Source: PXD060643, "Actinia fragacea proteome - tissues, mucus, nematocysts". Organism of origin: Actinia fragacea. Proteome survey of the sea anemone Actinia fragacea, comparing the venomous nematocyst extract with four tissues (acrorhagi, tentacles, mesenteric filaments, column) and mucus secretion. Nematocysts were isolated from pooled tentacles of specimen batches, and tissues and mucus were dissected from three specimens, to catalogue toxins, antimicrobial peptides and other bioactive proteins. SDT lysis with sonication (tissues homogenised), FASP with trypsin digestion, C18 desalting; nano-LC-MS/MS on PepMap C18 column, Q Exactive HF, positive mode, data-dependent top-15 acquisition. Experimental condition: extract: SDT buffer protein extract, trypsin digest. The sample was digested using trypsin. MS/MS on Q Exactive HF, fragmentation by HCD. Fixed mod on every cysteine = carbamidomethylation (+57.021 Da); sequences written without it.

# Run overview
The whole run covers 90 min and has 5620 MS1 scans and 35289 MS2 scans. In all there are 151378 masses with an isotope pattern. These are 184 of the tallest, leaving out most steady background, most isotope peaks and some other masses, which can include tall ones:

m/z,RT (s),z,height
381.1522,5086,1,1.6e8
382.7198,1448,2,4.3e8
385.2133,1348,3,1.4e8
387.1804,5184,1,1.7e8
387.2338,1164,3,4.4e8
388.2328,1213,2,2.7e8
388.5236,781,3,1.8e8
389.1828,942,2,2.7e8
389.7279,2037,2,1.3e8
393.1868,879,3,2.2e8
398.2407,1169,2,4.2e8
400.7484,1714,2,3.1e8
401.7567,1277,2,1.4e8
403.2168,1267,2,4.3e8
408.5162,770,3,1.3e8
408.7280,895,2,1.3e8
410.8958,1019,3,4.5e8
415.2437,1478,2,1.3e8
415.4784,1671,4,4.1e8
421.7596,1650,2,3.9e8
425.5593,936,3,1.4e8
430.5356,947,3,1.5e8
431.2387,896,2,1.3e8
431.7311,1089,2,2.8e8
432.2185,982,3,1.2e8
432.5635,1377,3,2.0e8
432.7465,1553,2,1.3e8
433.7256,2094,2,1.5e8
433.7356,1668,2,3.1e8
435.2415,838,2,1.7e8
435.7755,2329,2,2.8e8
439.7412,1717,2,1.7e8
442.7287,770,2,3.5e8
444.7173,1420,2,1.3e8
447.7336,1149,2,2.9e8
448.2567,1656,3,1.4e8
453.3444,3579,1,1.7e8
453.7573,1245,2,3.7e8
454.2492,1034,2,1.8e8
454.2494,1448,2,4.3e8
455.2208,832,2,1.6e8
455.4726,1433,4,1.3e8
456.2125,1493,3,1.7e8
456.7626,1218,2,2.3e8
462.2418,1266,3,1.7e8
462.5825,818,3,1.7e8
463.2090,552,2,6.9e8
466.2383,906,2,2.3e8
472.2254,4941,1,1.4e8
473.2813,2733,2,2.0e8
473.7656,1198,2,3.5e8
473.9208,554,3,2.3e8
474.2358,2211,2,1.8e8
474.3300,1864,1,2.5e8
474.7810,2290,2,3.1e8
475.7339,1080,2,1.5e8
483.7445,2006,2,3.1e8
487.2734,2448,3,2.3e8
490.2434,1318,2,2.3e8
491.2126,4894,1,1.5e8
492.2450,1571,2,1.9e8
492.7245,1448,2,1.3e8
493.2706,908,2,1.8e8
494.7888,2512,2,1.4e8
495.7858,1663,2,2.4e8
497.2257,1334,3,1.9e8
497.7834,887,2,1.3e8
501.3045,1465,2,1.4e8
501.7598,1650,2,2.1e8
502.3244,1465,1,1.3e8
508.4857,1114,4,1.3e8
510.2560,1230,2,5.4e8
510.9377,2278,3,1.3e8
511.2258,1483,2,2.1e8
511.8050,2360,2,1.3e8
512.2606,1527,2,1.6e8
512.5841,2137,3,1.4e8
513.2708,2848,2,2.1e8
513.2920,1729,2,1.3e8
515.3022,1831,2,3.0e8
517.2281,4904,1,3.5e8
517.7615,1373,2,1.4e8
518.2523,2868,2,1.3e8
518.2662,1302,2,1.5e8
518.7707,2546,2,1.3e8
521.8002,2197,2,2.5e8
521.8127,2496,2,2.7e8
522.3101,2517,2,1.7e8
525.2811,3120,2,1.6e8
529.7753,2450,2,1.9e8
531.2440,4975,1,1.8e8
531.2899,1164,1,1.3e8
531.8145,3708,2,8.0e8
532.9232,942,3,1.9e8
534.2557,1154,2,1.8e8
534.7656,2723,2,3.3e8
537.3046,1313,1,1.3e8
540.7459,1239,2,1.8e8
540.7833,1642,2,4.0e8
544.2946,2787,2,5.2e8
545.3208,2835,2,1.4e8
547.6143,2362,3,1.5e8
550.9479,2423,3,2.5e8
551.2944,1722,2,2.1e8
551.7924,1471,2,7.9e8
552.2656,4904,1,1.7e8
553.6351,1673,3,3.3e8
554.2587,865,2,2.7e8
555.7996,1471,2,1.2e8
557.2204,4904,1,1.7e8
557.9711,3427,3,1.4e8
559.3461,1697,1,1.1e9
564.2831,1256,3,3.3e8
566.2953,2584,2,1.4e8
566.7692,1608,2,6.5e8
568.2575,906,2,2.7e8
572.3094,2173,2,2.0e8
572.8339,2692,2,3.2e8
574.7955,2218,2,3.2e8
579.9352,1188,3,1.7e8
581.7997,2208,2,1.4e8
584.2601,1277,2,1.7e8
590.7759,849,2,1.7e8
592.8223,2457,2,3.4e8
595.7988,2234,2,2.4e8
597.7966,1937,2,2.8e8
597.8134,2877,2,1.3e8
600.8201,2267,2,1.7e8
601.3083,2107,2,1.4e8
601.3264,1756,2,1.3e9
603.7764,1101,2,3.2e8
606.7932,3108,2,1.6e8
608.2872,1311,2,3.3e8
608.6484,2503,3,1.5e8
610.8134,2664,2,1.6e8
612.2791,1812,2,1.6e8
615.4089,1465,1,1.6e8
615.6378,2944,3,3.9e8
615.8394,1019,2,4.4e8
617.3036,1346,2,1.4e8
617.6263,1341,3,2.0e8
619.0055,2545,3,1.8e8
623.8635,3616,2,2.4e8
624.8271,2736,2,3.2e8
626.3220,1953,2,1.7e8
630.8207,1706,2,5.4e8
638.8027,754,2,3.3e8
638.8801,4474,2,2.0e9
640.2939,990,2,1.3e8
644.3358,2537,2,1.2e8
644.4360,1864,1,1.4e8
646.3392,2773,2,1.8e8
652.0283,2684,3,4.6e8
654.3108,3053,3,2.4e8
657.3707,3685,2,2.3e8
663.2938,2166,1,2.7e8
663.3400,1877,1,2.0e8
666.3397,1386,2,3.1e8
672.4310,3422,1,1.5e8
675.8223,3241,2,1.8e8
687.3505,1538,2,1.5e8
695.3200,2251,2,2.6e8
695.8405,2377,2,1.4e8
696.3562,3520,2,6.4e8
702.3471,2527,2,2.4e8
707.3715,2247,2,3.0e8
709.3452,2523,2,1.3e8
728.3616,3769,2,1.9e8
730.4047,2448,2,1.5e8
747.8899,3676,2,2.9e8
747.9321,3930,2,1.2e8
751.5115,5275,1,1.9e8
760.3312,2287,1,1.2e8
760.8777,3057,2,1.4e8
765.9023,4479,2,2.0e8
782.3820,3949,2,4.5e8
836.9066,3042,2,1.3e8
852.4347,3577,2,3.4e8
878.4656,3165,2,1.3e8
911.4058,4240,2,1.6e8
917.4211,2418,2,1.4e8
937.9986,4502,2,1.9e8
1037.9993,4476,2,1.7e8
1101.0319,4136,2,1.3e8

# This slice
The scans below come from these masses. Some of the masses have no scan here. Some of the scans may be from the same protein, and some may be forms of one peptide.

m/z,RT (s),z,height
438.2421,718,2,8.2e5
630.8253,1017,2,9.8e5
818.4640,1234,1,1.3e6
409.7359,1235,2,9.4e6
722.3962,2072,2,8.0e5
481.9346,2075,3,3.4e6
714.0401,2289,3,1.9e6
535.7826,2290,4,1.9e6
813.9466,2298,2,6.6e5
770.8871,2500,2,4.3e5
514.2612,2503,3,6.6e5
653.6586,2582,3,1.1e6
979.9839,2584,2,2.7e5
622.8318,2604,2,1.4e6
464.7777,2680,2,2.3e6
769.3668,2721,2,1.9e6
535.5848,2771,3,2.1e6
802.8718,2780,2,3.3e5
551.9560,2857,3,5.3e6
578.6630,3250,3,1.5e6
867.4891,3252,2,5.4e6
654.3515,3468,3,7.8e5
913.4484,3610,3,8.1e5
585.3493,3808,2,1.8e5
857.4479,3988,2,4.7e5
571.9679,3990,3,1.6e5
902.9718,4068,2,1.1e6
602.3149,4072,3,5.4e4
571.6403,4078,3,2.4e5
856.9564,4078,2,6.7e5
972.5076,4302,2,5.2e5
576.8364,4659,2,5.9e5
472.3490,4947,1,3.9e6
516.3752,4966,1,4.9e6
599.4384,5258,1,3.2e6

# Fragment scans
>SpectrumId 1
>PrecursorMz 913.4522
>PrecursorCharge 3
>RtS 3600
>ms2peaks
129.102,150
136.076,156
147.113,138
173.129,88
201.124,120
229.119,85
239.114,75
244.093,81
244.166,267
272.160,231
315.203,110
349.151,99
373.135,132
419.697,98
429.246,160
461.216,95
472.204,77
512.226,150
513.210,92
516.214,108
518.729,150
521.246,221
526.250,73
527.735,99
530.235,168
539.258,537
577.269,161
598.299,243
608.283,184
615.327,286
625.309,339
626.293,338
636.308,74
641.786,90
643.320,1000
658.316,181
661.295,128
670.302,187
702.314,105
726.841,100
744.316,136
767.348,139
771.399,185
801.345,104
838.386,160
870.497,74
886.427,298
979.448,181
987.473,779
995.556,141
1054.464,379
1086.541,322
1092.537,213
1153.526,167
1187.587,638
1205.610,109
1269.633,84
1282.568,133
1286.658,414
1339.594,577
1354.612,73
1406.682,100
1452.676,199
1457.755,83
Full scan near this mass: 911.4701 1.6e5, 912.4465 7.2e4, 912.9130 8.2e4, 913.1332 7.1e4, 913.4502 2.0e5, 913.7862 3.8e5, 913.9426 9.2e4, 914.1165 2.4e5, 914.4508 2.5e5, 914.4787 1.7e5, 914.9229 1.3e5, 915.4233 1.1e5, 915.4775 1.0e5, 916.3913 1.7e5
Interpretation: HTGGSVPMATDVEGIVTVTDINDNAPK, 0.99
Source protein: Protocadherin-like protein (LOC116305383, A0A6P8IZC5, Actinia tenebrosa)
Identified fragments: y1 (147.113) | y2 (244.166) | y3 (315.203) | y4 (429.246) | y6 (658.316) | y7 (771.399) | y8 (886.427) | y9 (987.473) | y10 (1086.541) | y11 (1187.587) | y12 (1286.658) | b2 (239.114) | b6 (539.258) | b7 (636.308) | b8 (767.348) | b9 (838.386) | b9^2 (419.697) | b11 (1054.464) | b11^2 (527.735) | b12 (1153.526) | b12^2 (577.269) | b13 (1282.568) | b13^2 (641.786) | b14 (1339.594) | b14^2 (670.302) | b15 (1452.676) | b15^2 (726.841) | y1-H2O (129.102) | y12-NH3 (1269.633) | b6-H2O (521.246) | b10-H2O^2 (461.216) | b11-H2O^2 (518.729) | b14-H2O^2 (661.295) | internal VT-CO (173.129) | internal VT (201.124) | internal VE (229.119) | internal PMATD (516.214)

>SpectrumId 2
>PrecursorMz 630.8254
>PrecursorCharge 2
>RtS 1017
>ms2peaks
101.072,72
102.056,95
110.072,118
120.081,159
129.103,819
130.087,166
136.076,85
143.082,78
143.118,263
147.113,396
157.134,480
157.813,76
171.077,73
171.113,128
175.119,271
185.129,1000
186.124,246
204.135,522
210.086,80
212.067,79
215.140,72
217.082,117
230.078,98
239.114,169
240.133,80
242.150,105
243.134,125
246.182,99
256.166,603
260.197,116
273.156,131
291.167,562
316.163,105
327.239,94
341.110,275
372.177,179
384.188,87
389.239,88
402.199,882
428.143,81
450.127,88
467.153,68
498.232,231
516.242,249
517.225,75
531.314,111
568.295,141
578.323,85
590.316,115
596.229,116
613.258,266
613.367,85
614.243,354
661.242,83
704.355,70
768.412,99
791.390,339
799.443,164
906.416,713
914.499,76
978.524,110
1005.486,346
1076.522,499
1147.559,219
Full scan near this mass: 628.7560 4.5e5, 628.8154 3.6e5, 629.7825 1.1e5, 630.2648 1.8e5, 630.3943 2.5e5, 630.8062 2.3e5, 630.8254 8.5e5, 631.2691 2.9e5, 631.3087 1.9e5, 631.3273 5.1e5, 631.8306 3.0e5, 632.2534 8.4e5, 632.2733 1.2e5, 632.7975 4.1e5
Interpretation: IAAVDSNSQEVK, 0.99
Source protein: Protocadherin-like protein (LOC116305383, A0A6P8IZC5, Actinia tenebrosa)
Identified fragments: y1 (147.113) | y2 (246.182) | y5 (590.316) | y6 (704.355) | y7 (791.390) | y8 (906.416) | y9 (1005.486) | y10 (1076.522) | y11 (1147.559) | b2 (185.129) | b3 (256.166) | y1-H2O (129.103) | y1-NH3 (130.087) | a2 (157.134) | internal AAV (242.150) | Imm-Q (101.072) | Imm-E (102.056)

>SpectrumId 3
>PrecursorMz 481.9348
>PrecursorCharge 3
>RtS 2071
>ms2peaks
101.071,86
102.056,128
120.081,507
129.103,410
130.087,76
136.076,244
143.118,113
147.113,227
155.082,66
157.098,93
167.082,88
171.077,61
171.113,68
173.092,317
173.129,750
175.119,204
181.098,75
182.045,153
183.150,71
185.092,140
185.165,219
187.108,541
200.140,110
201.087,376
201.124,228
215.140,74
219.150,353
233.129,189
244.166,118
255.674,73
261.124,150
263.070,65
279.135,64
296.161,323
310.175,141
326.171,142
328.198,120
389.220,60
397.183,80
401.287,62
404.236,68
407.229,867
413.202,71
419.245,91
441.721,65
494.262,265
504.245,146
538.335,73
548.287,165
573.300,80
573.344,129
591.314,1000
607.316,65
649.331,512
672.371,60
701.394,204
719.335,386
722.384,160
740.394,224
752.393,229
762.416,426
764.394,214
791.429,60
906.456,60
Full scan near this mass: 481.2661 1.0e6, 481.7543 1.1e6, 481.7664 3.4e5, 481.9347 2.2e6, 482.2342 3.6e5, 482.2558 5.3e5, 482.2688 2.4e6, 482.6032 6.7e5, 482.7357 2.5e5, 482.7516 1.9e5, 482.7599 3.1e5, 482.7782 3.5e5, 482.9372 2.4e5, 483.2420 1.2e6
Interpretation: AKQPLDSLPSPYK, 0.99
Source protein: Protocadherin-like protein (LOC116305383, A0A6P8IZC5, Actinia tenebrosa)
Identified fragments: y1 (147.113) | y2 (310.175) | y3 (407.229) | y4 (494.262) | y5 (591.314) | y5^2 (296.161) | y7 (791.429) | y8 (906.456) | b2 (200.140) | b3 (328.198) | b5 (538.335) | b7 (740.394) | y1-H2O (129.103) | y1-NH3 (130.087) | y3-H2O (389.220) | y5-H2O (573.300) | b7-H2O (722.384) | internal PLD (326.171) | internal PLDS (413.202) | Imm-Q (101.071) | Imm-Y (136.076)

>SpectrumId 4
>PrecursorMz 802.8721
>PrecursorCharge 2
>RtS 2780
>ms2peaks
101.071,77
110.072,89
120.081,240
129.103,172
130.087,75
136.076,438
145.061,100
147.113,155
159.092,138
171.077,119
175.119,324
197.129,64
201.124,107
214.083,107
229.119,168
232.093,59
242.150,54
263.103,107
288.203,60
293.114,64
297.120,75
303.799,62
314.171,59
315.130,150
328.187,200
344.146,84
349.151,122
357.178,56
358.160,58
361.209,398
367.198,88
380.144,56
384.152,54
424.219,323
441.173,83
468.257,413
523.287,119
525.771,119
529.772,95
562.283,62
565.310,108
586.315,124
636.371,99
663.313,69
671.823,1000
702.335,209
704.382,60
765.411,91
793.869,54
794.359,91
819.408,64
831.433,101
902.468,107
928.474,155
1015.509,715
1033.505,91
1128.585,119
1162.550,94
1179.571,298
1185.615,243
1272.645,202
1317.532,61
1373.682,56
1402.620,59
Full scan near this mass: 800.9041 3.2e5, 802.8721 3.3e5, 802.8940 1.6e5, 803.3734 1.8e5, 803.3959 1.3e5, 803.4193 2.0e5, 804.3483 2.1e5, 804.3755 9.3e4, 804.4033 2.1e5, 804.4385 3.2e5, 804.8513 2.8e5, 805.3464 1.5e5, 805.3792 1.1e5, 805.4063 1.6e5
Interpretation: FDYEDVDRYNLR, 0.99
Source protein: Protocadherin-like protein (LOC116305383, A0A6P8IZC5, Actinia tenebrosa)
Identified fragments: y1 (175.119) | y2 (288.203) | y4 (565.310) | y7^2 (468.257) | y8^2 (525.771) | y9 (1179.571) | y10^2 (671.823) | b2 (263.103) | b10 (1317.532) | y5-NH3 (704.382) | y6-NH3 (819.408) | y8-NH3 (1033.505) | y9-NH3 (1162.550) | y10-NH3^2 (663.313) | parent-H2O^2 (793.869) | parent-NH3^2 (794.359) | internal EDV (344.146) | Imm-F (120.081) | Imm-Y (136.076)

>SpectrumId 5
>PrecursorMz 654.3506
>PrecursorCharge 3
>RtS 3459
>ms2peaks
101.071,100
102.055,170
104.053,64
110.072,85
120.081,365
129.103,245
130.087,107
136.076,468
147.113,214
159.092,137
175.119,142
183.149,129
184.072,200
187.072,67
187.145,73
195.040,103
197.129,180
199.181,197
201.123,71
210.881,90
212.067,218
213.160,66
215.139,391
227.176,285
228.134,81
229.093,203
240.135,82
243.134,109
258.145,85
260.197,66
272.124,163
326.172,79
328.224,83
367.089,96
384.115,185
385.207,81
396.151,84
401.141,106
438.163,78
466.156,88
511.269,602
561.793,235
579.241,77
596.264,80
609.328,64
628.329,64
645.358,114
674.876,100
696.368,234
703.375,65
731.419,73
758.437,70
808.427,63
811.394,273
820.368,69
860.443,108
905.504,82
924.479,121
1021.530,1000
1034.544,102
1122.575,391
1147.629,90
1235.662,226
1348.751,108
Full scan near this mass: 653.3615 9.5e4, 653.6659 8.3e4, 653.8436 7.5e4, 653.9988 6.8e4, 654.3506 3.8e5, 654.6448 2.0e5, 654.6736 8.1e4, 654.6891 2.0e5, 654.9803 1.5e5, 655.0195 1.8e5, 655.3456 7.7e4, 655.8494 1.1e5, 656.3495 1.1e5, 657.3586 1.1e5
Interpretation: NNGDVILLTPLDYETKR, 0.99
Source protein: Protocadherin-like protein (LOC116305383, A0A6P8IZC5, Actinia tenebrosa)
Identified fragments: y1 (175.119) | y5 (696.368) | y6 (811.394) | y7 (924.479) | y8 (1021.530) | y8^2 (511.269) | y9 (1122.575) | y9^2 (561.793) | y10 (1235.662) | y11 (1348.751) | y11^2 (674.876) | y12^2 (731.419) | b2 (229.093) | b4 (401.141) | y10-H2O^2 (609.328) | b2-NH3 (212.067) | b4-NH3 (384.115) | b6-NH3 (596.264) | internal LT-CO (187.145) | internal LT-H2O (197.129) | internal IL-CO (199.181) | internal VI (213.160) | internal LT (215.139) | internal IL (227.176) | internal GDV (272.124) | internal PLD (326.172) | internal LLT (328.224) | internal GDVI (385.207) | Imm-E (102.055) | Imm-Y (136.076)

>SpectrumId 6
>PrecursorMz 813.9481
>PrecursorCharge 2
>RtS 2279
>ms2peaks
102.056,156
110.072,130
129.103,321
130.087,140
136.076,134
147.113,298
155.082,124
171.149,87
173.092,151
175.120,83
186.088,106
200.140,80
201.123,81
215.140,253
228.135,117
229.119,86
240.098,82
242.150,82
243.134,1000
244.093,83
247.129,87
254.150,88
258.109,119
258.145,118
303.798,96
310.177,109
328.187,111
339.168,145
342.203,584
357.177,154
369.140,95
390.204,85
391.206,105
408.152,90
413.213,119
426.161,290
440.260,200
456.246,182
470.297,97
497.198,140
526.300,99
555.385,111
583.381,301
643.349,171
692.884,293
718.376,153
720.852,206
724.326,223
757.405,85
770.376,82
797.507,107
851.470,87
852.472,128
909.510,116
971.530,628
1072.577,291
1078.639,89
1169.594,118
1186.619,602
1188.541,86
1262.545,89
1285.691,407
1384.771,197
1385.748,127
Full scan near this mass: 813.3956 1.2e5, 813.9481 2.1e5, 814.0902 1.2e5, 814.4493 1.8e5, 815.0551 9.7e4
Interpretation: IEVVNTPRPPTFEK, 0.99
Source protein: Protocadherin-like protein (LOC116305383, A0A6P8IZC5, Actinia tenebrosa)
Identified fragments: y1 (147.113) | y6 (718.376) | y8 (971.530) | y9 (1072.577) | y10 (1186.619) | y11 (1285.691) | y11^2 (643.349) | y12 (1384.771) | y12^2 (692.884) | y13^2 (757.405) | b2 (243.134) | b3 (342.203) | b8 (909.510) | y1-H2O (129.103) | y1-NH3 (130.087) | y2-H2O (258.145) | y10-NH3 (1169.594) | a2 (215.140) | internal EV-CO (201.123) | internal EV (229.119) | internal EVV-H2O (310.177) | internal EVV (328.187) | Imm-E (102.056)

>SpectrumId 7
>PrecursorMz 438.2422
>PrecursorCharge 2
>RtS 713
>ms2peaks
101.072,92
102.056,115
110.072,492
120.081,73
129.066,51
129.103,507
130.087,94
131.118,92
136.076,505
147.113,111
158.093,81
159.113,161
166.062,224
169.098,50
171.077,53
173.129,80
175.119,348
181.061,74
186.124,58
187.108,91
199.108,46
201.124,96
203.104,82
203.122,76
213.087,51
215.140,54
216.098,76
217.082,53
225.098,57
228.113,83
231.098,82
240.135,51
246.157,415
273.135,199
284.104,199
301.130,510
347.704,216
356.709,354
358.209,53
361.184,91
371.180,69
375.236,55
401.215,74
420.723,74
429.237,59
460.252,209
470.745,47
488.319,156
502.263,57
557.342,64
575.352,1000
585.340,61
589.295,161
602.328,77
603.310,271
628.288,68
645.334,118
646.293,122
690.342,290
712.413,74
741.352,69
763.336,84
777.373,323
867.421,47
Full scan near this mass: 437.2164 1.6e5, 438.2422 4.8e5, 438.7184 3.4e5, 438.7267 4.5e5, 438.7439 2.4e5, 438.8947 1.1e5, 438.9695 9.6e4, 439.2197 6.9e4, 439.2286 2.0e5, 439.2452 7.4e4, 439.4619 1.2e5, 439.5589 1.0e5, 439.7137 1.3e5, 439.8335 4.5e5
Interpretation: YHSITVR, 0.99
Source protein: Protocadherin-like protein (LOC116305383, A0A6P8IZC5, Actinia tenebrosa)
Identified fragments: y1 (175.119) | y3 (375.236) | y4 (488.319) | y5 (575.352) | y6 (712.413) | y6^2 (356.709) | b2 (301.130) | y1-NH3 (158.093) | y3-NH3 (358.209) | y5-H2O (557.342) | y6-H2O^2 (347.704) | a2 (273.135) | parent-H2O^2 (429.237) | internal SI-CO (173.129) | internal SI (201.124) | internal IT (215.140) | internal HS (225.098) | Imm-H (110.072) | Imm-Y (136.076)

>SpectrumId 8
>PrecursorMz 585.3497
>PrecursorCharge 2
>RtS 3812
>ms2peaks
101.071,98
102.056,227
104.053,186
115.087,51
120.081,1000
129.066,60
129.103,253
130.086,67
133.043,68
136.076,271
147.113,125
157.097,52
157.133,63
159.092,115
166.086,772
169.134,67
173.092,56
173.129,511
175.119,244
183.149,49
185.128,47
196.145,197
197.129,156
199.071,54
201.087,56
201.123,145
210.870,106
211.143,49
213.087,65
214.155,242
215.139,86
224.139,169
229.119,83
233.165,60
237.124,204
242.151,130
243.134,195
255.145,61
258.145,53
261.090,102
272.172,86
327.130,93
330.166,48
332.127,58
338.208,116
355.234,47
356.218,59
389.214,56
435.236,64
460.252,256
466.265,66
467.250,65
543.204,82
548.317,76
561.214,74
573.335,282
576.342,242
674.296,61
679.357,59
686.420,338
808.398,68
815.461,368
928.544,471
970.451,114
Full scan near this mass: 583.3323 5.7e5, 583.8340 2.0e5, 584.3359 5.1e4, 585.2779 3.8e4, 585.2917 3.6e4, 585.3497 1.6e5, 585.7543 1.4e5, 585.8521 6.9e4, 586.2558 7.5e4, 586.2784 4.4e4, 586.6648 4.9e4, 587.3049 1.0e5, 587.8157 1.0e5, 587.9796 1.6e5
Interpretation: QLLELLAVDR, 0.99
Source protein: Protocadherin-like protein (LOC116305383, A0A6P8IZC5, Actinia tenebrosa)
Identified fragments: y1 (175.119) | y3 (389.214) | y4 (460.252) | y5 (573.335) | y6 (686.420) | y7 (815.461) | y8 (928.544) | b2 (242.151) | b3 (355.234) | b2-H2O (224.139) | b3-NH3 (338.208) | b4-H2O (466.265) | b4-NH3 (467.250) | a1 (101.071) | a2 (214.155) | parent-H2O^2 (576.342) | internal LLE (356.218) | Imm-E (102.056)

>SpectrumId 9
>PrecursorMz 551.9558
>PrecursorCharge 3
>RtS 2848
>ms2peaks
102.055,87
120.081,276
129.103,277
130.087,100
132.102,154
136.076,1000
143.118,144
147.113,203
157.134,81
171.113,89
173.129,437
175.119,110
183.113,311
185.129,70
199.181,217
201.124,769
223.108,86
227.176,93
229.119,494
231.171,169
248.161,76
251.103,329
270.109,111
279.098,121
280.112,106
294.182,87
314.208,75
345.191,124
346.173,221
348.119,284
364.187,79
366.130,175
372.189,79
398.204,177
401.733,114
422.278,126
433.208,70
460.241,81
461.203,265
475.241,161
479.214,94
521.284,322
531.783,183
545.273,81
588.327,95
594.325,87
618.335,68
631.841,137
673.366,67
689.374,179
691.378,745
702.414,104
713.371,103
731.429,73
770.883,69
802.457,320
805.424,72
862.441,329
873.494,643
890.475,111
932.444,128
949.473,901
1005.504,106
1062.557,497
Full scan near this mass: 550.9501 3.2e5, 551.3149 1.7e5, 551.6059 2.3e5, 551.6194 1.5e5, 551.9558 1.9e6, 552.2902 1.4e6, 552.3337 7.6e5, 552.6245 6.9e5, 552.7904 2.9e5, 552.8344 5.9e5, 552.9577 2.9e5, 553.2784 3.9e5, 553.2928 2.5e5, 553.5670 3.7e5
Interpretation: LDYSIISGNPGDKFK, 0.99
Source protein: Protocadherin-like protein (LOC116305383, A0A6P8IZC5, Actinia tenebrosa)
Identified fragments: y1 (147.113) | y2 (294.182) | y3 (422.278) | y5 (594.325) | y6 (691.378) | y7 (805.424) | y8 (862.441) | y9 (949.473) | y9^2 (475.241) | y10 (1062.557) | y10^2 (531.783) | y11^2 (588.327) | y12^2 (631.841) | y13^2 (713.371) | y14^2 (770.883) | b2 (229.119) | b4 (479.214) | y1-H2O (129.103) | y1-NH3 (130.087) | y6-H2O (673.366) | y9-NH3 (932.444) | b4-H2O (461.203) | a2 (201.124) | a3 (364.187) | internal II-CO (199.181) | internal YS-CO (223.108) | internal II (227.176) | internal YS (251.103) | internal PGD (270.109) | internal DY (279.098) | internal SII (314.208) | internal DYS-H2O (348.119) | internal DYS (366.130) | internal ISGN (372.189) | internal PGDK (398.204) | internal PGDKF (545.273) | Imm-F (120.081) | Imm-Y (136.076)

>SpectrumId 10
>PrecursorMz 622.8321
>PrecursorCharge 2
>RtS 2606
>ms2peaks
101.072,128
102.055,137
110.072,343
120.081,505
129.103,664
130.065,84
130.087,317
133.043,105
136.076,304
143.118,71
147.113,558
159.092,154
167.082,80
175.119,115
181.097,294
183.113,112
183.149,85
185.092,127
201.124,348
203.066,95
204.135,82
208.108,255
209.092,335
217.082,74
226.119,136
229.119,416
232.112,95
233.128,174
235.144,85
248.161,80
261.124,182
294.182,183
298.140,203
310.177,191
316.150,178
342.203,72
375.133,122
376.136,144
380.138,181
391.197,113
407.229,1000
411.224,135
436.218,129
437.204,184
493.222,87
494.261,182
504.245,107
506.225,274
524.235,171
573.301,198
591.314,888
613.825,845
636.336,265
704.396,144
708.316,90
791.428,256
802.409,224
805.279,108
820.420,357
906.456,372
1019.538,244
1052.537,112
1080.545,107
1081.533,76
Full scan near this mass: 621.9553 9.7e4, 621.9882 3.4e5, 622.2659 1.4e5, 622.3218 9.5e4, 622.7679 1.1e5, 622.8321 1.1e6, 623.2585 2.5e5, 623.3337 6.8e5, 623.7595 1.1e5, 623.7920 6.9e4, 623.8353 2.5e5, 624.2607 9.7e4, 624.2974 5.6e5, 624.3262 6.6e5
Compared with scan 3, the neutral mass is about 199.13 Da lighter. The peaks in common include scan 3's y1, y2, y3, y4, y5, y7 and y8.
Interpretation: QPLDSLPSPYK, 0.99
Source protein: Protocadherin-like protein (LOC116305383, A0A6P8IZC5, Actinia tenebrosa)
Identified fragments: y1 (147.113) | y2 (310.177) | y3 (407.229) | y4 (494.261) | y5 (591.314) | y6 (704.396) | y7 (791.428) | y8 (906.456) | y9 (1019.538) | b2 (226.119) | y1-H2O (129.103) | y1-NH3 (130.087) | y5-H2O (573.301) | b2-H2O (208.108) | b2-NH3 (209.092) | b4-H2O (436.218) | b4-NH3 (437.204) | b5-NH3 (524.235) | b6-H2O (636.336) | b8-H2O (820.420) | b10-H2O (1080.545) | a1 (101.072) | parent-H2O^2 (613.825) | internal PS-H2O (167.082) | internal SL-H2O (183.113) | internal PS (185.092) | internal SL (201.124) | internal DS (203.066) | internal LD (229.119) | internal PY-CO (233.128) | internal PY (261.124) | internal LDS-H2O (298.140) | internal LDS (316.150) | Imm-Y (136.076)

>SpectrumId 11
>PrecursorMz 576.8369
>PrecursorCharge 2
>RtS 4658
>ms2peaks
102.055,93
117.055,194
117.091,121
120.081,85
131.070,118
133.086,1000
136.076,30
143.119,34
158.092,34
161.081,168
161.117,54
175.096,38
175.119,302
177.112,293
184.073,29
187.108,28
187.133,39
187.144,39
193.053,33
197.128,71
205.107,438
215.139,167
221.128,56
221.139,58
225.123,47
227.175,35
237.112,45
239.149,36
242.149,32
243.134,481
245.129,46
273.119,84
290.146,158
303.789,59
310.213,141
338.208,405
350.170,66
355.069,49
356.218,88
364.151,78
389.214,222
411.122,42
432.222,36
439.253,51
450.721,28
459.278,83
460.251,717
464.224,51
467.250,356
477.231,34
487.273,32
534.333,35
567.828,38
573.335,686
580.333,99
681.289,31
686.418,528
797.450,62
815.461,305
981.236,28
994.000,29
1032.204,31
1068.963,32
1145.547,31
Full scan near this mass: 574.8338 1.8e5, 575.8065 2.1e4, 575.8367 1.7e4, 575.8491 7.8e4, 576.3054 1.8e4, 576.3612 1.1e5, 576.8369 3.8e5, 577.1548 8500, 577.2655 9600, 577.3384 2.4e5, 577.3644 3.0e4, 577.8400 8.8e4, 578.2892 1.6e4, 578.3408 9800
Compared with scan 8, the neutral mass is about 17.03 Da lighter. Shared peaks include scan 8's y1, y3, y4, y5, y6 and y7. Moved by the same mass: that scan's b2 to 225.123, b3 to 338.208.
Interpretation: [Gln->pyro-Glu]-QLLELLAVDR, 0.99
Source protein: Protocadherin-like protein (LOC116305383, A0A6P8IZC5, Actinia tenebrosa)
Identified fragments: y1 (175.119) | y2 (290.146) | y3 (389.214) | y4 (460.251) | y5 (573.335) | y6 (686.418) | y7 (815.461) | b2 (225.123) | b3 (338.208) | b4 (467.250) | b5 (580.333) | y1-NH3 (158.092) | y2-NH3 (273.119) | y7-H2O (797.450) | a2 (197.128) | a3 (310.213) | a4 (439.253) | parent-H2O^2 (567.828) | internal LE-CO (215.139) | internal LL (227.175) | internal LE (243.134) | internal LLE (356.218) | Imm-E (102.055)

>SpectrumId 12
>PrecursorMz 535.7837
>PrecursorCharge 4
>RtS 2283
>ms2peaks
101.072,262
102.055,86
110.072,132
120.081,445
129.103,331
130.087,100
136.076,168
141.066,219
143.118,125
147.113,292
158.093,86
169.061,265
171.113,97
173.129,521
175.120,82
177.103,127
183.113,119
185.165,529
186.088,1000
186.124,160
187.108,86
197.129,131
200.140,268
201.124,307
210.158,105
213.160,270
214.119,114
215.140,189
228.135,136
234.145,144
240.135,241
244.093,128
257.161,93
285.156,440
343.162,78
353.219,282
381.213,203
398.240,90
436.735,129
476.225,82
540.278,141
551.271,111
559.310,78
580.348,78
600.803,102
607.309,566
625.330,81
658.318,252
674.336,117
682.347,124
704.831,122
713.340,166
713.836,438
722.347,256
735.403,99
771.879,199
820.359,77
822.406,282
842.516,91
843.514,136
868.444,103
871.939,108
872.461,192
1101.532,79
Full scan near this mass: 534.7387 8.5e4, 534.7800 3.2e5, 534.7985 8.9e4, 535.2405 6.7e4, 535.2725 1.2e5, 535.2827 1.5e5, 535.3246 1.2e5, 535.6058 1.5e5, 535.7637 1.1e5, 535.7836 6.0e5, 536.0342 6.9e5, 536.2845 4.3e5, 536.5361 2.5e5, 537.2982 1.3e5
Interpretation: ANVIVTVQDVNDHKPEFSK, 0.99
Source protein: Protocadherin-like protein (LOC116305383, A0A6P8IZC5, Actinia tenebrosa)
Identified fragments: y1 (147.113) | y2 (234.145) | y3 (381.213) | y5 (607.309) | y6 (735.403) | y7 (872.461) | y7^2 (436.735) | y9 (1101.532) | y9^2 (551.271) | y10^2 (600.803) | y11^2 (658.318) | y12^2 (722.347) | y13^2 (771.879) | y14^2 (822.406) | y15^2 (871.939) | b2 (186.088) | b3 (285.156) | b4 (398.240) | y1-H2O (129.103) | y1-NH3 (130.087) | y12-H2O^2 (713.340) | y12-NH3^2 (713.836) | b2-NH3 (169.061) | b6-H2O (580.348) | a2 (158.093) | a3 (257.161) | internal VT-CO (173.129) | internal VT-H2O (183.113) | internal VI-CO (185.165) | internal NV-CO (186.124) | internal VQ-CO (200.140) | internal VT (201.124) | internal VI (213.160) | internal NV (214.119) | internal VQ (228.135) | internal QD (244.093) | internal VQD (343.162) | Imm-Q (101.072) | Imm-E (102.055) | Imm-H (110.072) | Imm-F (120.081)

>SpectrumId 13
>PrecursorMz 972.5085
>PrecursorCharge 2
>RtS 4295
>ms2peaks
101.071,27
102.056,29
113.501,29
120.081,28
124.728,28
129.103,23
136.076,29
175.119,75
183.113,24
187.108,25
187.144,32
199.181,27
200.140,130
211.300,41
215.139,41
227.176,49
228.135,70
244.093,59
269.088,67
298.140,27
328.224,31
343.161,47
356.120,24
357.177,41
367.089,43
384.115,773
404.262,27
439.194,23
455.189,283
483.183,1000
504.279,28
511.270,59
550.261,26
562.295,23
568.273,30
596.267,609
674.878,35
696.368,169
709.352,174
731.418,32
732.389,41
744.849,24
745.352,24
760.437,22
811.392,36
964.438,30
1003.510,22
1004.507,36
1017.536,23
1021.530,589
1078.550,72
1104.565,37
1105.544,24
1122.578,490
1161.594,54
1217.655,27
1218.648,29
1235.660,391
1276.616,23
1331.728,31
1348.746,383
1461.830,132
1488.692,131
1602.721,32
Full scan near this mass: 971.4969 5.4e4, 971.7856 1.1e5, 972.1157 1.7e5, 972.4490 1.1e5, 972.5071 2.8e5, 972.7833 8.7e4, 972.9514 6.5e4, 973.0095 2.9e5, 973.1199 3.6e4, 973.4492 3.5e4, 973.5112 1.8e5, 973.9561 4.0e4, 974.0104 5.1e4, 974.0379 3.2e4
Interpretation: N[Ammonia-loss]NGDVILLTPLDYETKR, 0.35 or NN[Ammonia-loss]GDVILLTPLDYETKR, 0.35
The peaks do not settle the modification site.
Source protein: Protocadherin-like protein (LOC116305383, A0A6P8IZC5, Actinia tenebrosa), if the peptide is right
Identified fragments for the first candidate: y1 (175.119) | y3 (404.262) | y5 (696.368) | y6 (811.392) | y8 (1021.530) | y8^2 (511.270) | y9 (1122.578) | y10 (1235.660) | y11 (1348.746) | y11^2 (674.878) | y12 (1461.830) | y12^2 (731.418) | b3 (269.088) | b4 (384.115) | b5 (483.183) | b6 (596.267) | b7 (709.352) | y8-NH3 (1004.507) | y9-H2O (1104.565) | y9-NH3 (1105.544) | y10-H2O (1217.655) | y11-NH3 (1331.728) | b4-NH3 (367.089) | b10-NH3 (1003.510) | a4 (356.120) | a5 (455.189) | a6 (568.273) | internal LT-CO (187.144) | internal IL-CO (199.181) | internal LT (215.139) | internal IL (227.176) | internal LLT (328.224) | Imm-E (102.056) | Imm-Y (136.076) | y10-H2O M+1 (1218.648)

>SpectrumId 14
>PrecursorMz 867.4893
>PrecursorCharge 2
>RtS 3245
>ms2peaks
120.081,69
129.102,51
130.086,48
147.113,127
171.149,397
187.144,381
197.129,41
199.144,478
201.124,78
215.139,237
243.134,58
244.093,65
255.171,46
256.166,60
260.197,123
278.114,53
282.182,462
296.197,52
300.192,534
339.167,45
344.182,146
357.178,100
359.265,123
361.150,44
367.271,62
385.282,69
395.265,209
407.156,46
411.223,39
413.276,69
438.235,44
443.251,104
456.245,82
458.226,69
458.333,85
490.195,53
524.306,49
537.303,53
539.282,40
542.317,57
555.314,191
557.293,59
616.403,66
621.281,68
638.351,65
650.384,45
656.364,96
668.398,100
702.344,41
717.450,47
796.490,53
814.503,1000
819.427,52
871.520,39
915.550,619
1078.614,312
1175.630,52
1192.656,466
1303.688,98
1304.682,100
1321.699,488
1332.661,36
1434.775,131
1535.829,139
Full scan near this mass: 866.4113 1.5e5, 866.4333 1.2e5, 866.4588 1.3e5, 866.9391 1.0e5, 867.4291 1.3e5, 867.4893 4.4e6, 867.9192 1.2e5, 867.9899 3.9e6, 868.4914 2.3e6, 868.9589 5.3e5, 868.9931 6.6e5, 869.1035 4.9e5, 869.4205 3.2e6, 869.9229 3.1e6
Interpretation: VVTIENYTPTGTVVIK, 0.99
Source protein: Protocadherin-like protein (LOC116305383, A0A6P8IZC5, Actinia tenebrosa)
Identified fragments: y1 (147.113) | y2 (260.197) | y3 (359.265) | y4 (458.333) | y6 (616.403) | y7 (717.450) | y8 (814.503) | y9 (915.550) | y10 (1078.614) | y11 (1192.656) | y12 (1321.699) | y13 (1434.775) | y14 (1535.829) | b2 (199.144) | b3 (300.192) | b4 (413.276) | b5 (542.317) | b6 (656.364) | b7 (819.427) | y1-H2O (129.102) | y1-NH3 (130.086) | y8-H2O (796.490) | y11-NH3 (1175.630) | y12-H2O (1303.688) | y12-NH3 (1304.682) | b3-H2O (282.182) | b4-H2O (395.265) | b5-H2O (524.306) | b6-H2O (638.351) | a2 (171.149) | a4 (385.282) | internal TI-CO (187.144) | internal TI-H2O (197.129) | internal VT (201.124) | internal TI (215.139) | internal IE (243.134) | internal EN (244.093) | internal NY (278.114) | internal IEN-H2O (339.167) | internal TIE (344.182) | internal IEN (357.178) | internal ENY (407.156) | internal VTIE (443.251) | internal PTGTV (456.245) | internal TIEN (458.226) | internal PTGTVV (555.314)

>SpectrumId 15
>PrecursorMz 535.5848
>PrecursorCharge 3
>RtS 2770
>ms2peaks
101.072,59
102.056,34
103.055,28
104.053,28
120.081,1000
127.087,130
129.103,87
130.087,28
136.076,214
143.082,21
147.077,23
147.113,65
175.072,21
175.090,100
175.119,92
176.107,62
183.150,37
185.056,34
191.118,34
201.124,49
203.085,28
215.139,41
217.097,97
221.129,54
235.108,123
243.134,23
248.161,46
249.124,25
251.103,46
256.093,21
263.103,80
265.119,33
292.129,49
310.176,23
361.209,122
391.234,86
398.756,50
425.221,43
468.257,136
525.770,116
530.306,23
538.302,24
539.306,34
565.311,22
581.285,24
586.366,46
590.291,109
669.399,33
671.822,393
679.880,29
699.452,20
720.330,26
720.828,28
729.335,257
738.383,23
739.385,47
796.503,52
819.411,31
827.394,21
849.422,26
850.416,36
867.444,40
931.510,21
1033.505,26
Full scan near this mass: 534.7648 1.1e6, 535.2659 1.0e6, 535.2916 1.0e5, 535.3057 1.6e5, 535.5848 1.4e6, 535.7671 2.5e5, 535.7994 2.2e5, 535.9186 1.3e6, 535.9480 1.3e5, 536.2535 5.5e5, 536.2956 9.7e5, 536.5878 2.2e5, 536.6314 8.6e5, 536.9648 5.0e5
Same neutral mass as scan 4, in a different charge state and at about the same time. Recurring here: scan 4's b2, y1, y4, y7^2, y8^2 and y10^2.
Interpretation: FDYEDVDRYNLR, 0.99
Source protein: Protocadherin-like protein (LOC116305383, A0A6P8IZC5, Actinia tenebrosa)
Identified fragments: y1 (175.119) | y4 (565.311) | y5^2 (361.209) | y7^2 (468.257) | y8^2 (525.770) | y9^2 (590.291) | y10^2 (671.822) | y11^2 (729.335) | b2 (263.103) | y6-NH3 (819.411) | y8-NH3 (1033.505) | y9-H2O^2 (581.285) | y11-H2O^2 (720.330) | y11-NH3^2 (720.828) | a2 (235.108) | Imm-E (102.056) | Imm-F (120.081) | Imm-Y (136.076)

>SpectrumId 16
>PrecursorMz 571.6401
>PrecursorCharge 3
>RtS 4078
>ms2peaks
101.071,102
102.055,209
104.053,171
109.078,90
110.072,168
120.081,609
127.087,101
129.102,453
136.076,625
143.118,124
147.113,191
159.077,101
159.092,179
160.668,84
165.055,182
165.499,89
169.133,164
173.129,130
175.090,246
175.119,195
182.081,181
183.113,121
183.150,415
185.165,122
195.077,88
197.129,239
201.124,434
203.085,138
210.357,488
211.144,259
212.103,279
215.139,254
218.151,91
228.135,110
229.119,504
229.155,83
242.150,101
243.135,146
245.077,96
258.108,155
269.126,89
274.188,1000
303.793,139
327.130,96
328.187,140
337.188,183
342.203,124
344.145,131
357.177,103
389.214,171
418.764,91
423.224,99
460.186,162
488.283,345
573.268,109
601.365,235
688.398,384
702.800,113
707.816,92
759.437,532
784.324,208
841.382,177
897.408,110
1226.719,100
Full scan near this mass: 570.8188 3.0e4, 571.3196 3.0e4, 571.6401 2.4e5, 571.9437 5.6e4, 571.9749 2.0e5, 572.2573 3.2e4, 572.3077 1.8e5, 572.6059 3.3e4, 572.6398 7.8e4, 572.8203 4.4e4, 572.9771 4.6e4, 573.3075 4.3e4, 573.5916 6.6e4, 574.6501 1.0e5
Interpretation: AMEQIPNGLASIVDVR, 0.99
Source protein: Protocadherin-like protein (LOC116305383, A0A6P8IZC5, Actinia tenebrosa)
Identified fragments: y1 (175.119) | y2 (274.188) | y3 (389.214) | y4 (488.283) | y5 (601.365) | y6 (688.398) | y7 (759.437) | b2 (203.085) | b4 (460.186) | b5 (573.268) | b8 (841.382) | a2 (175.090) | internal GLA (242.150) | internal PNG (269.126) | internal IVD (328.187) | Imm-Q (101.071) | Imm-E (102.055) | Imm-M (104.053)

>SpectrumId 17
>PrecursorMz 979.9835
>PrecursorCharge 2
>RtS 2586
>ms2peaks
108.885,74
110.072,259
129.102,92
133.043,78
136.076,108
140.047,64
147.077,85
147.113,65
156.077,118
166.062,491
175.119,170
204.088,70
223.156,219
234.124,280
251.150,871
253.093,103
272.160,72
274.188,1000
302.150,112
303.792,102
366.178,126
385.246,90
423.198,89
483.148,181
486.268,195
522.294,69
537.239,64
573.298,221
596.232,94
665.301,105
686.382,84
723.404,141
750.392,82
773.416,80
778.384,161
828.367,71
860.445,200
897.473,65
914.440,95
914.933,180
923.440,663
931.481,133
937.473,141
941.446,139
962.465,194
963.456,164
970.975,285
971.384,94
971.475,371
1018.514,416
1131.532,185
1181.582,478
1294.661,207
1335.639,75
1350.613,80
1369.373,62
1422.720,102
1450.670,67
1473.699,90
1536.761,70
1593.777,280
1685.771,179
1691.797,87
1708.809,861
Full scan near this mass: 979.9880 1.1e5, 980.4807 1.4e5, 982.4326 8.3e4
Interpretation: IHN[Deamidated]GNQLYSASSLSPDVR, 0.99
Source protein: Protocadherin-like protein (LOC116305383, A0A6P8IZC5, Actinia tenebrosa)
Identified fragments: y1 (175.119) | y2 (274.188) | y4 (486.268) | y5 (573.298) | y6 (686.382) | y7 (773.416) | y8 (860.445) | y9 (931.481) | y10 (1018.514) | y11 (1181.582) | y12 (1294.661) | y13 (1422.720) | y14 (1536.761) | y15 (1593.777) | y16 (1708.809) | y17^2 (923.440) | b2 (251.150) | b3 (366.178) | b4 (423.198) | b5 (537.239) | b6 (665.301) | b7 (778.384) | b8 (941.446) | b14 (1473.699) | b16 (1685.771) | y16-NH3 (1691.797) | y17-NH3^2 (914.933) | a2 (223.156) | a7 (750.392) | parent-H2O^2 (970.975) | parent-NH3^2 (971.475) | internal HN[Deamidated] (253.093) | Imm-H (110.072) | Imm-Y (136.076)

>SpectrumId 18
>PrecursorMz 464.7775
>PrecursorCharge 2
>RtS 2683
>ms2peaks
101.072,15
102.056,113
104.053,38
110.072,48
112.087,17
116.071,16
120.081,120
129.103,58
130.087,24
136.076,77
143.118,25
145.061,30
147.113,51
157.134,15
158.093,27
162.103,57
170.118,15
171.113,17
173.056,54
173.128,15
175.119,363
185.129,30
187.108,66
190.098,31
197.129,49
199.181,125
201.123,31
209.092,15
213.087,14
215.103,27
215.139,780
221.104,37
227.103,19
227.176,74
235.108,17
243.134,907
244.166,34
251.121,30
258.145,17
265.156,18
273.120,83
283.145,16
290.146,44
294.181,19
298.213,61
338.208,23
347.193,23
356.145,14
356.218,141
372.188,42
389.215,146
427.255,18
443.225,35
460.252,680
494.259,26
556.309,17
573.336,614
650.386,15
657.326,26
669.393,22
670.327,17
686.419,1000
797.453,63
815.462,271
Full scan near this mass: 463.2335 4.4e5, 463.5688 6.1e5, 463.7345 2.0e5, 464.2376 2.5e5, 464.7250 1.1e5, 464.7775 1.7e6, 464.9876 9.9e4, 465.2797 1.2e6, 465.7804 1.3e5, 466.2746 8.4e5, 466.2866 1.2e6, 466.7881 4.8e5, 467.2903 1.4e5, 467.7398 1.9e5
Compared with scan 8, this peptide measures about 241.14 Da lighter. Shared peaks include scan 8's y1, y3, y4, y5, y6 and y7.
Interpretation: LELLAVDR, 0.99
Source protein: Protocadherin-like protein (LOC116305383, A0A6P8IZC5, Actinia tenebrosa)
Identified fragments: y1 (175.119) | y2 (290.146) | y3 (389.215) | y4 (460.252) | y5 (573.336) | y6 (686.419) | y7 (815.462) | b2 (243.134) | b3 (356.218) | y1-NH3 (158.093) | y2-NH3 (273.120) | y3-NH3 (372.188) | y4-NH3 (443.225) | y5-NH3 (556.309) | y6-NH3 (669.393) | y7-H2O (797.453) | b3-H2O (338.208) | a2 (215.139) | internal AV-CO (143.118) | internal LA-CO (157.134) | internal AV (171.113) | internal LA (185.129) | internal VD-CO (187.108) | internal LL-CO (199.181) | internal VD (215.103) | internal LL (227.176) | internal LLA (298.213) | internal ELLA (427.255) | Imm-E (102.056) | Imm-R-NH3 (112.087)

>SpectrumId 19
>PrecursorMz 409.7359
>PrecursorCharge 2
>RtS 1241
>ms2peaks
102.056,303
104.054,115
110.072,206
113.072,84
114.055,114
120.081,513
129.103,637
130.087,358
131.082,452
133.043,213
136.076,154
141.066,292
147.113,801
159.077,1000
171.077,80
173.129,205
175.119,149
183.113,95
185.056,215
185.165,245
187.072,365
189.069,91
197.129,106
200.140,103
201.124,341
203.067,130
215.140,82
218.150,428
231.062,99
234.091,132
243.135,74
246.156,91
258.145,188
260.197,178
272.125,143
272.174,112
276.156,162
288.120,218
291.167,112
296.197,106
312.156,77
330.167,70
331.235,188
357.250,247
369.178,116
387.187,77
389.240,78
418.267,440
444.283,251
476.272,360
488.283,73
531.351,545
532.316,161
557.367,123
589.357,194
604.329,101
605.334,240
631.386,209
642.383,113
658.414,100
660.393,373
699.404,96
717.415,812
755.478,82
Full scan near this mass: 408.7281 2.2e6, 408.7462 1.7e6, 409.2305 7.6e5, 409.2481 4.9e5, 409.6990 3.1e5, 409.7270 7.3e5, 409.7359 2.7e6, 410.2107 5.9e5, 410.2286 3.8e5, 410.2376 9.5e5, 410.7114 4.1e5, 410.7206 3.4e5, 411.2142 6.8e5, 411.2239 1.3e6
Interpretation: TGELSLAK, 0.99
Source protein: Protocadherin-like protein (LOC116305383, A0A6P8IZC5, Actinia tenebrosa)
Identified fragments: y1 (147.113) | y2 (218.150) | y3 (331.235) | y4 (418.267) | y5 (531.351) | y6 (660.393) | y7 (717.415) | b2 (159.077) | b3 (288.120) | y1-H2O (129.103) | y1-NH3 (130.087) | y2-H2O (200.140) | y2-NH3 (201.124) | y6-H2O (642.383) | y7-H2O (699.404) | b2-H2O (141.066) | a2 (131.082) | internal GE (187.072) | internal EL-CO (215.140) | internal EL (243.135) | internal ELS-H2O (312.156) | internal ELS (330.167) | internal GELS (387.187) | Imm-E (102.056)

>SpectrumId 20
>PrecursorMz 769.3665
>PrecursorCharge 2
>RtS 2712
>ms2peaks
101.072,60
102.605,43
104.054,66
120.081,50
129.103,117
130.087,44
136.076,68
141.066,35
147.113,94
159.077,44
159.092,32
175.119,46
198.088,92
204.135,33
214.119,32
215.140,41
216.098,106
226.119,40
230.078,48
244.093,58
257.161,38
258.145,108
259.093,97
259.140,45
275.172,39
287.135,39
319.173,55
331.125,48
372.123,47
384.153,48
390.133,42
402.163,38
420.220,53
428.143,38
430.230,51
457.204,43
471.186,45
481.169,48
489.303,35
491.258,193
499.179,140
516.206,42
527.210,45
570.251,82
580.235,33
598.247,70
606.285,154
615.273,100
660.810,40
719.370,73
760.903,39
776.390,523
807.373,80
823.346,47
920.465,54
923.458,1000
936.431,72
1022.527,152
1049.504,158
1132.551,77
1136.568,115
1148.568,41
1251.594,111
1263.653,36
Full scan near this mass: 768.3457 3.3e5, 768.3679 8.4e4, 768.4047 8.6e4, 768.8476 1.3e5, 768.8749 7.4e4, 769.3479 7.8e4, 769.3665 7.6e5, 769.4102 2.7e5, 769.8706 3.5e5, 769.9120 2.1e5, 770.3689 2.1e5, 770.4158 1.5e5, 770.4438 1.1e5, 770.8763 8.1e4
Interpretation: ASGADNVFGLDATSGR, 0.99
Source protein: Protocadherin-like protein (LOC116305383, A0A6P8IZC5, Actinia tenebrosa)
Identified fragments: y1 (175.119) | y3 (319.173) | y4 (420.220) | y5 (491.258) | y6 (606.285) | y7 (719.370) | y8 (776.390) | y9 (923.458) | y10 (1022.527) | y11 (1136.568) | y12 (1251.594) | b2 (159.077) | b3 (216.098) | b4 (287.135) | b5 (402.163) | b6 (516.206) | b7 (615.273) | b2-H2O (141.066) | b3-H2O (198.088) | b5-H2O (384.153) | b6-NH3 (499.179) | b7-NH3 (598.247) | a4 (259.140) | internal NV (214.119) | internal DN (230.078) | internal GAD (244.093) | internal SGAD (331.125) | Imm-F (120.081)

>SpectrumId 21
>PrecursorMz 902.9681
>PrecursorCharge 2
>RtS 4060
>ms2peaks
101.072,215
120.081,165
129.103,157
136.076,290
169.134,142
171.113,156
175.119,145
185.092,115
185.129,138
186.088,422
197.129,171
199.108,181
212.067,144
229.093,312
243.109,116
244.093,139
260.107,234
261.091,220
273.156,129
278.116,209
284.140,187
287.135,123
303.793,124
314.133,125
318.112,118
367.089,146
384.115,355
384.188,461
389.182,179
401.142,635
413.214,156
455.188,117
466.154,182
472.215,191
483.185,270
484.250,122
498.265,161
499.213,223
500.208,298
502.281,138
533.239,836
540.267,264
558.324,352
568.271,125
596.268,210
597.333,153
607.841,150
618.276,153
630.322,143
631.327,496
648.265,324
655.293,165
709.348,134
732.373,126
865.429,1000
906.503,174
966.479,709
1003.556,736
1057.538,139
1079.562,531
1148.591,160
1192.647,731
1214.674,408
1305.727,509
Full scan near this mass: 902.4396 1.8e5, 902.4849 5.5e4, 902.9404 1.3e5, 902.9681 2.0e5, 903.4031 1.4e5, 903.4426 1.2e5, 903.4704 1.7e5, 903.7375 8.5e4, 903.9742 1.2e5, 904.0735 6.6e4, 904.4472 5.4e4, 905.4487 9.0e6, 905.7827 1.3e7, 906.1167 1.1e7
Relative to scan 5, this peptide measures about 156.11 Da lighter. The peaks in common include scan 5's b2 and b4. Shifted by that mass: scan 5's y5 to 540.267 (y4 here), y6 to 655.293 (y5 here), y8 to 865.429 (y7 here), y9 to 966.479 (y8 here), y10 to 1079.562 (y9 here).
Interpretation: NNGDVILLTPLDYETK, 0.99
Source protein: Protocadherin-like protein (LOC116305383, A0A6P8IZC5, Actinia tenebrosa)
Identified fragments: y4 (540.267) | y5 (655.293) | y7 (865.429) | y8 (966.479) | y9 (1079.562) | y10 (1192.647) | y11 (1305.727) | b2 (229.093) | b4 (401.142) | b5 (500.208) | y1-H2O (129.103) | b2-NH3 (212.067) | b4-NH3 (384.115) | b5-NH3 (483.185) | b6-NH3 (596.268) | b7-NH3 (709.348) | a5 (472.215) | internal PLDYE (618.276) | Imm-Y (136.076)

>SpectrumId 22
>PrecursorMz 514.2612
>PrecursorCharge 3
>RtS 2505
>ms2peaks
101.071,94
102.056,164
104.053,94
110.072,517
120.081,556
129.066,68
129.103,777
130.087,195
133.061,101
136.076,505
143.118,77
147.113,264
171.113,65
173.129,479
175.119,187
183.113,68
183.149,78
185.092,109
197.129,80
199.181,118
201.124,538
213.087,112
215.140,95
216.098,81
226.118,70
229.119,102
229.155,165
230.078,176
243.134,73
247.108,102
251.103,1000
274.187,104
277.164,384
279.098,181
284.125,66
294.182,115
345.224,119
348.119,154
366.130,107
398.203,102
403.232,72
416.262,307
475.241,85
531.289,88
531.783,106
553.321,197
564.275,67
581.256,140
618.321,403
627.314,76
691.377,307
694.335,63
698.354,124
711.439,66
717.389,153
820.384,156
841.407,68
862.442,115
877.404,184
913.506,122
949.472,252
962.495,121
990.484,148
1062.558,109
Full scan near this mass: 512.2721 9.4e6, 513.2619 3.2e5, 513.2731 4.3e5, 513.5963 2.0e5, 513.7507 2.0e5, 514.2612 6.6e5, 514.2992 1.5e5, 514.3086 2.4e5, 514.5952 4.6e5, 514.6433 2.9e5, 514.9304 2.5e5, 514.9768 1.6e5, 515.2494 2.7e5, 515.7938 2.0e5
Relative to scan 9, this peptide measures about 113.08 Da lighter. Shared peaks include that scan's y1, y2, y6, y8, y9, y9^2, y10 and y10^2. Shifted by that mass: that scan's b4 to 366.130 (b3 here).
Interpretation: DYSIISGNPGDKFK, 0.99
Source protein: Protocadherin-like protein (LOC116305383, A0A6P8IZC5, Actinia tenebrosa)
Identified fragments: y1 (147.113) | y2 (294.182) | y6 (691.377) | y8 (862.442) | y9 (949.472) | y9^2 (475.241) | y10 (1062.558) | y10^2 (531.783) | b2 (279.098) | b3 (366.130) | y1-H2O (129.103) | y1-NH3 (130.087) | b3-H2O (348.119) | a2 (251.103) | internal PGDK (398.203) | Imm-F (120.081) | Imm-Y (136.076)

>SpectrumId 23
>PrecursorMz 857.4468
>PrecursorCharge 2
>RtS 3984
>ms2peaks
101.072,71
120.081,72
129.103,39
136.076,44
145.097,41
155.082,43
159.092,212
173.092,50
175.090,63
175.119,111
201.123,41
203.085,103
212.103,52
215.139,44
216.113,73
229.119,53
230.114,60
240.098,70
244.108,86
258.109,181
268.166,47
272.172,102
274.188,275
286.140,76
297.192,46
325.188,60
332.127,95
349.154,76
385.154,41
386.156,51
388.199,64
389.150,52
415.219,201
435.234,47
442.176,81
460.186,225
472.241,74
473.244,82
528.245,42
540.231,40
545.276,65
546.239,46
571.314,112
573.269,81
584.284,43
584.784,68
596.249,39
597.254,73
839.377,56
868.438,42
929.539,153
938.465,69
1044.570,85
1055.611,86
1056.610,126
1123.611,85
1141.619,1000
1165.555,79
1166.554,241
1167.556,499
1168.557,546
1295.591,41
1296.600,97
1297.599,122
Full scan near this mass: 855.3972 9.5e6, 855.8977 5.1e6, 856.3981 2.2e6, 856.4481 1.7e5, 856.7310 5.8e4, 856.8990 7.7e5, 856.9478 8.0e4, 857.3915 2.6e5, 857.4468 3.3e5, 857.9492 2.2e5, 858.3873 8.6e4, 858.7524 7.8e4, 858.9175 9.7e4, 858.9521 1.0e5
Compared with scan 16, this peptide measures about 0.98 Da heavier. Recurring here: that scan's b2, b4, b5, y1 and y2.
Interpretation: AMEQIPN[Deamidated]GLASIVDVR, 0.99
Source protein: Protocadherin-like protein (LOC116305383, A0A6P8IZC5, Actinia tenebrosa)
Identified fragments: y1 (175.119) | y2 (274.188) | y9 (929.539) | y10 (1044.570) | y11 (1141.619) | y11^2 (571.314) | b2 (203.085) | b3 (332.127) | b4 (460.186) | b5 (573.269) | y11-H2O (1123.611) | b4-H2O (442.176) | a2 (175.090) | a5 (545.276) | internal N[Deamidated]GL (286.140) | internal MEQ (389.150) | internal SIVD (415.219) | Imm-Q (101.072)

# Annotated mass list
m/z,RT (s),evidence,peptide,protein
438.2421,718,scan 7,YHSITVR,Protocadherin-like protein (A0A6P8IZC5)
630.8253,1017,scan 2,IAAVDSNSQEVK,Protocadherin-like protein (A0A6P8IZC5)
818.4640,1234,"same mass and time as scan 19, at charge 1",TGELSLAK,Protocadherin-like protein (A0A6P8IZC5)
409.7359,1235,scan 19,TGELSLAK,Protocadherin-like protein (A0A6P8IZC5)
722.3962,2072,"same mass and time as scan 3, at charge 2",AKQPLDSLPSPYK,Protocadherin-like protein (A0A6P8IZC5)
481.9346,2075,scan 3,AKQPLDSLPSPYK,Protocadherin-like protein (A0A6P8IZC5)
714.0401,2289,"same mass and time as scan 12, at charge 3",ANVIVTVQDVNDHKPEFSK,Protocadherin-like protein (A0A6P8IZC5)
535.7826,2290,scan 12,ANVIVTVQDVNDHKPEFSK,Protocadherin-like protein (A0A6P8IZC5)
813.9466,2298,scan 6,IEVVNTPRPPTFEK,Protocadherin-like protein (A0A6P8IZC5)
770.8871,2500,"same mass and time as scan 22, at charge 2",DYSIISGNPGDKFK,Protocadherin-like protein (A0A6P8IZC5)
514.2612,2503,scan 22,DYSIISGNPGDKFK,Protocadherin-like protein (A0A6P8IZC5)
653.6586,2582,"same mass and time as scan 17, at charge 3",IHN[Deamidated]GNQLYSASSLSPDVR,Protocadherin-like protein (A0A6P8IZC5)
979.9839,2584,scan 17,IHN[Deamidated]GNQLYSASSLSPDVR,Protocadherin-like protein (A0A6P8IZC5)
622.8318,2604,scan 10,QPLDSLPSPYK,Protocadherin-like protein (A0A6P8IZC5)
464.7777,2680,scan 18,LELLAVDR,Protocadherin-like protein (A0A6P8IZC5)
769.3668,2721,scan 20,ASGADNVFGLDATSGR,Protocadherin-like protein (A0A6P8IZC5)
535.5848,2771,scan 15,FDYEDVDRYNLR,Protocadherin-like protein (A0A6P8IZC5)
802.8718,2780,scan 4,FDYEDVDRYNLR,Protocadherin-like protein (A0A6P8IZC5)
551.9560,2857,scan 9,LDYSIISGNPGDKFK,Protocadherin-like protein (A0A6P8IZC5)
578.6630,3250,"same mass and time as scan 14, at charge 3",VVTIENYTPTGTVVIK,Protocadherin-like protein (A0A6P8IZC5)
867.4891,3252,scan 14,VVTIENYTPTGTVVIK,Protocadherin-like protein (A0A6P8IZC5)
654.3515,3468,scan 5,NNGDVILLTPLDYETKR,Protocadherin-like protein (A0A6P8IZC5)
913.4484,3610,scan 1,HTGGSVPMATDVEGIVTVTDINDNAPK,Protocadherin-like protein (A0A6P8IZC5)
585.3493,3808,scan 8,QLLELLAVDR,Protocadherin-like protein (A0A6P8IZC5)
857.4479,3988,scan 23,AMEQIPN[Deamidated]GLASIVDVR,Protocadherin-like protein (A0A6P8IZC5)
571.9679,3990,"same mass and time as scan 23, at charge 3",AMEQIPN[Deamidated]GLASIVDVR,Protocadherin-like protein (A0A6P8IZC5)
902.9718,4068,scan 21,NNGDVILLTPLDYETK,Protocadherin-like protein (A0A6P8IZC5)
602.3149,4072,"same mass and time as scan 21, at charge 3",NNGDVILLTPLDYETK,Protocadherin-like protein (A0A6P8IZC5)
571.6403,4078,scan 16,AMEQIPNGLASIVDVR,Protocadherin-like protein (A0A6P8IZC5)
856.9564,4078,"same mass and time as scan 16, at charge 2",AMEQIPNGLASIVDVR,Protocadherin-like protein (A0A6P8IZC5)
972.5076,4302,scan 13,N[Ammonia-loss]NGDVILLTPLDYETKR (only a guess),"Protocadherin-like protein (A0A6P8IZC5), if the peptide is right"
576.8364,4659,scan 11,[Gln->pyro-Glu]-QLLELLAVDR,Protocadherin-like protein (A0A6P8IZC5)
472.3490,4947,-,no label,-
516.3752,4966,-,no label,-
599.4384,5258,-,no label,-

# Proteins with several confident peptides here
- Scans 1, 2, 3, 4, 5, 6, 7, 8, 9, 10, 11, 12, 14, 15, 16, 17, 18, 19, 20, 21, 22 and 23: 19 peptides of Protocadherin-like protein (LOC116305383, A0A6P8IZC5, Actinia tenebrosa). These scans cover residues 692-703, 707-722, 729-740, 864-882, 898-907, 930-947, 1062-1088, 1097-1112, 1184-1197, 1350-1357, 1665-1677, 1750-1773, 1946-1960 and 1988-2003 of its 4373 residues. Scan 13 may belong here too.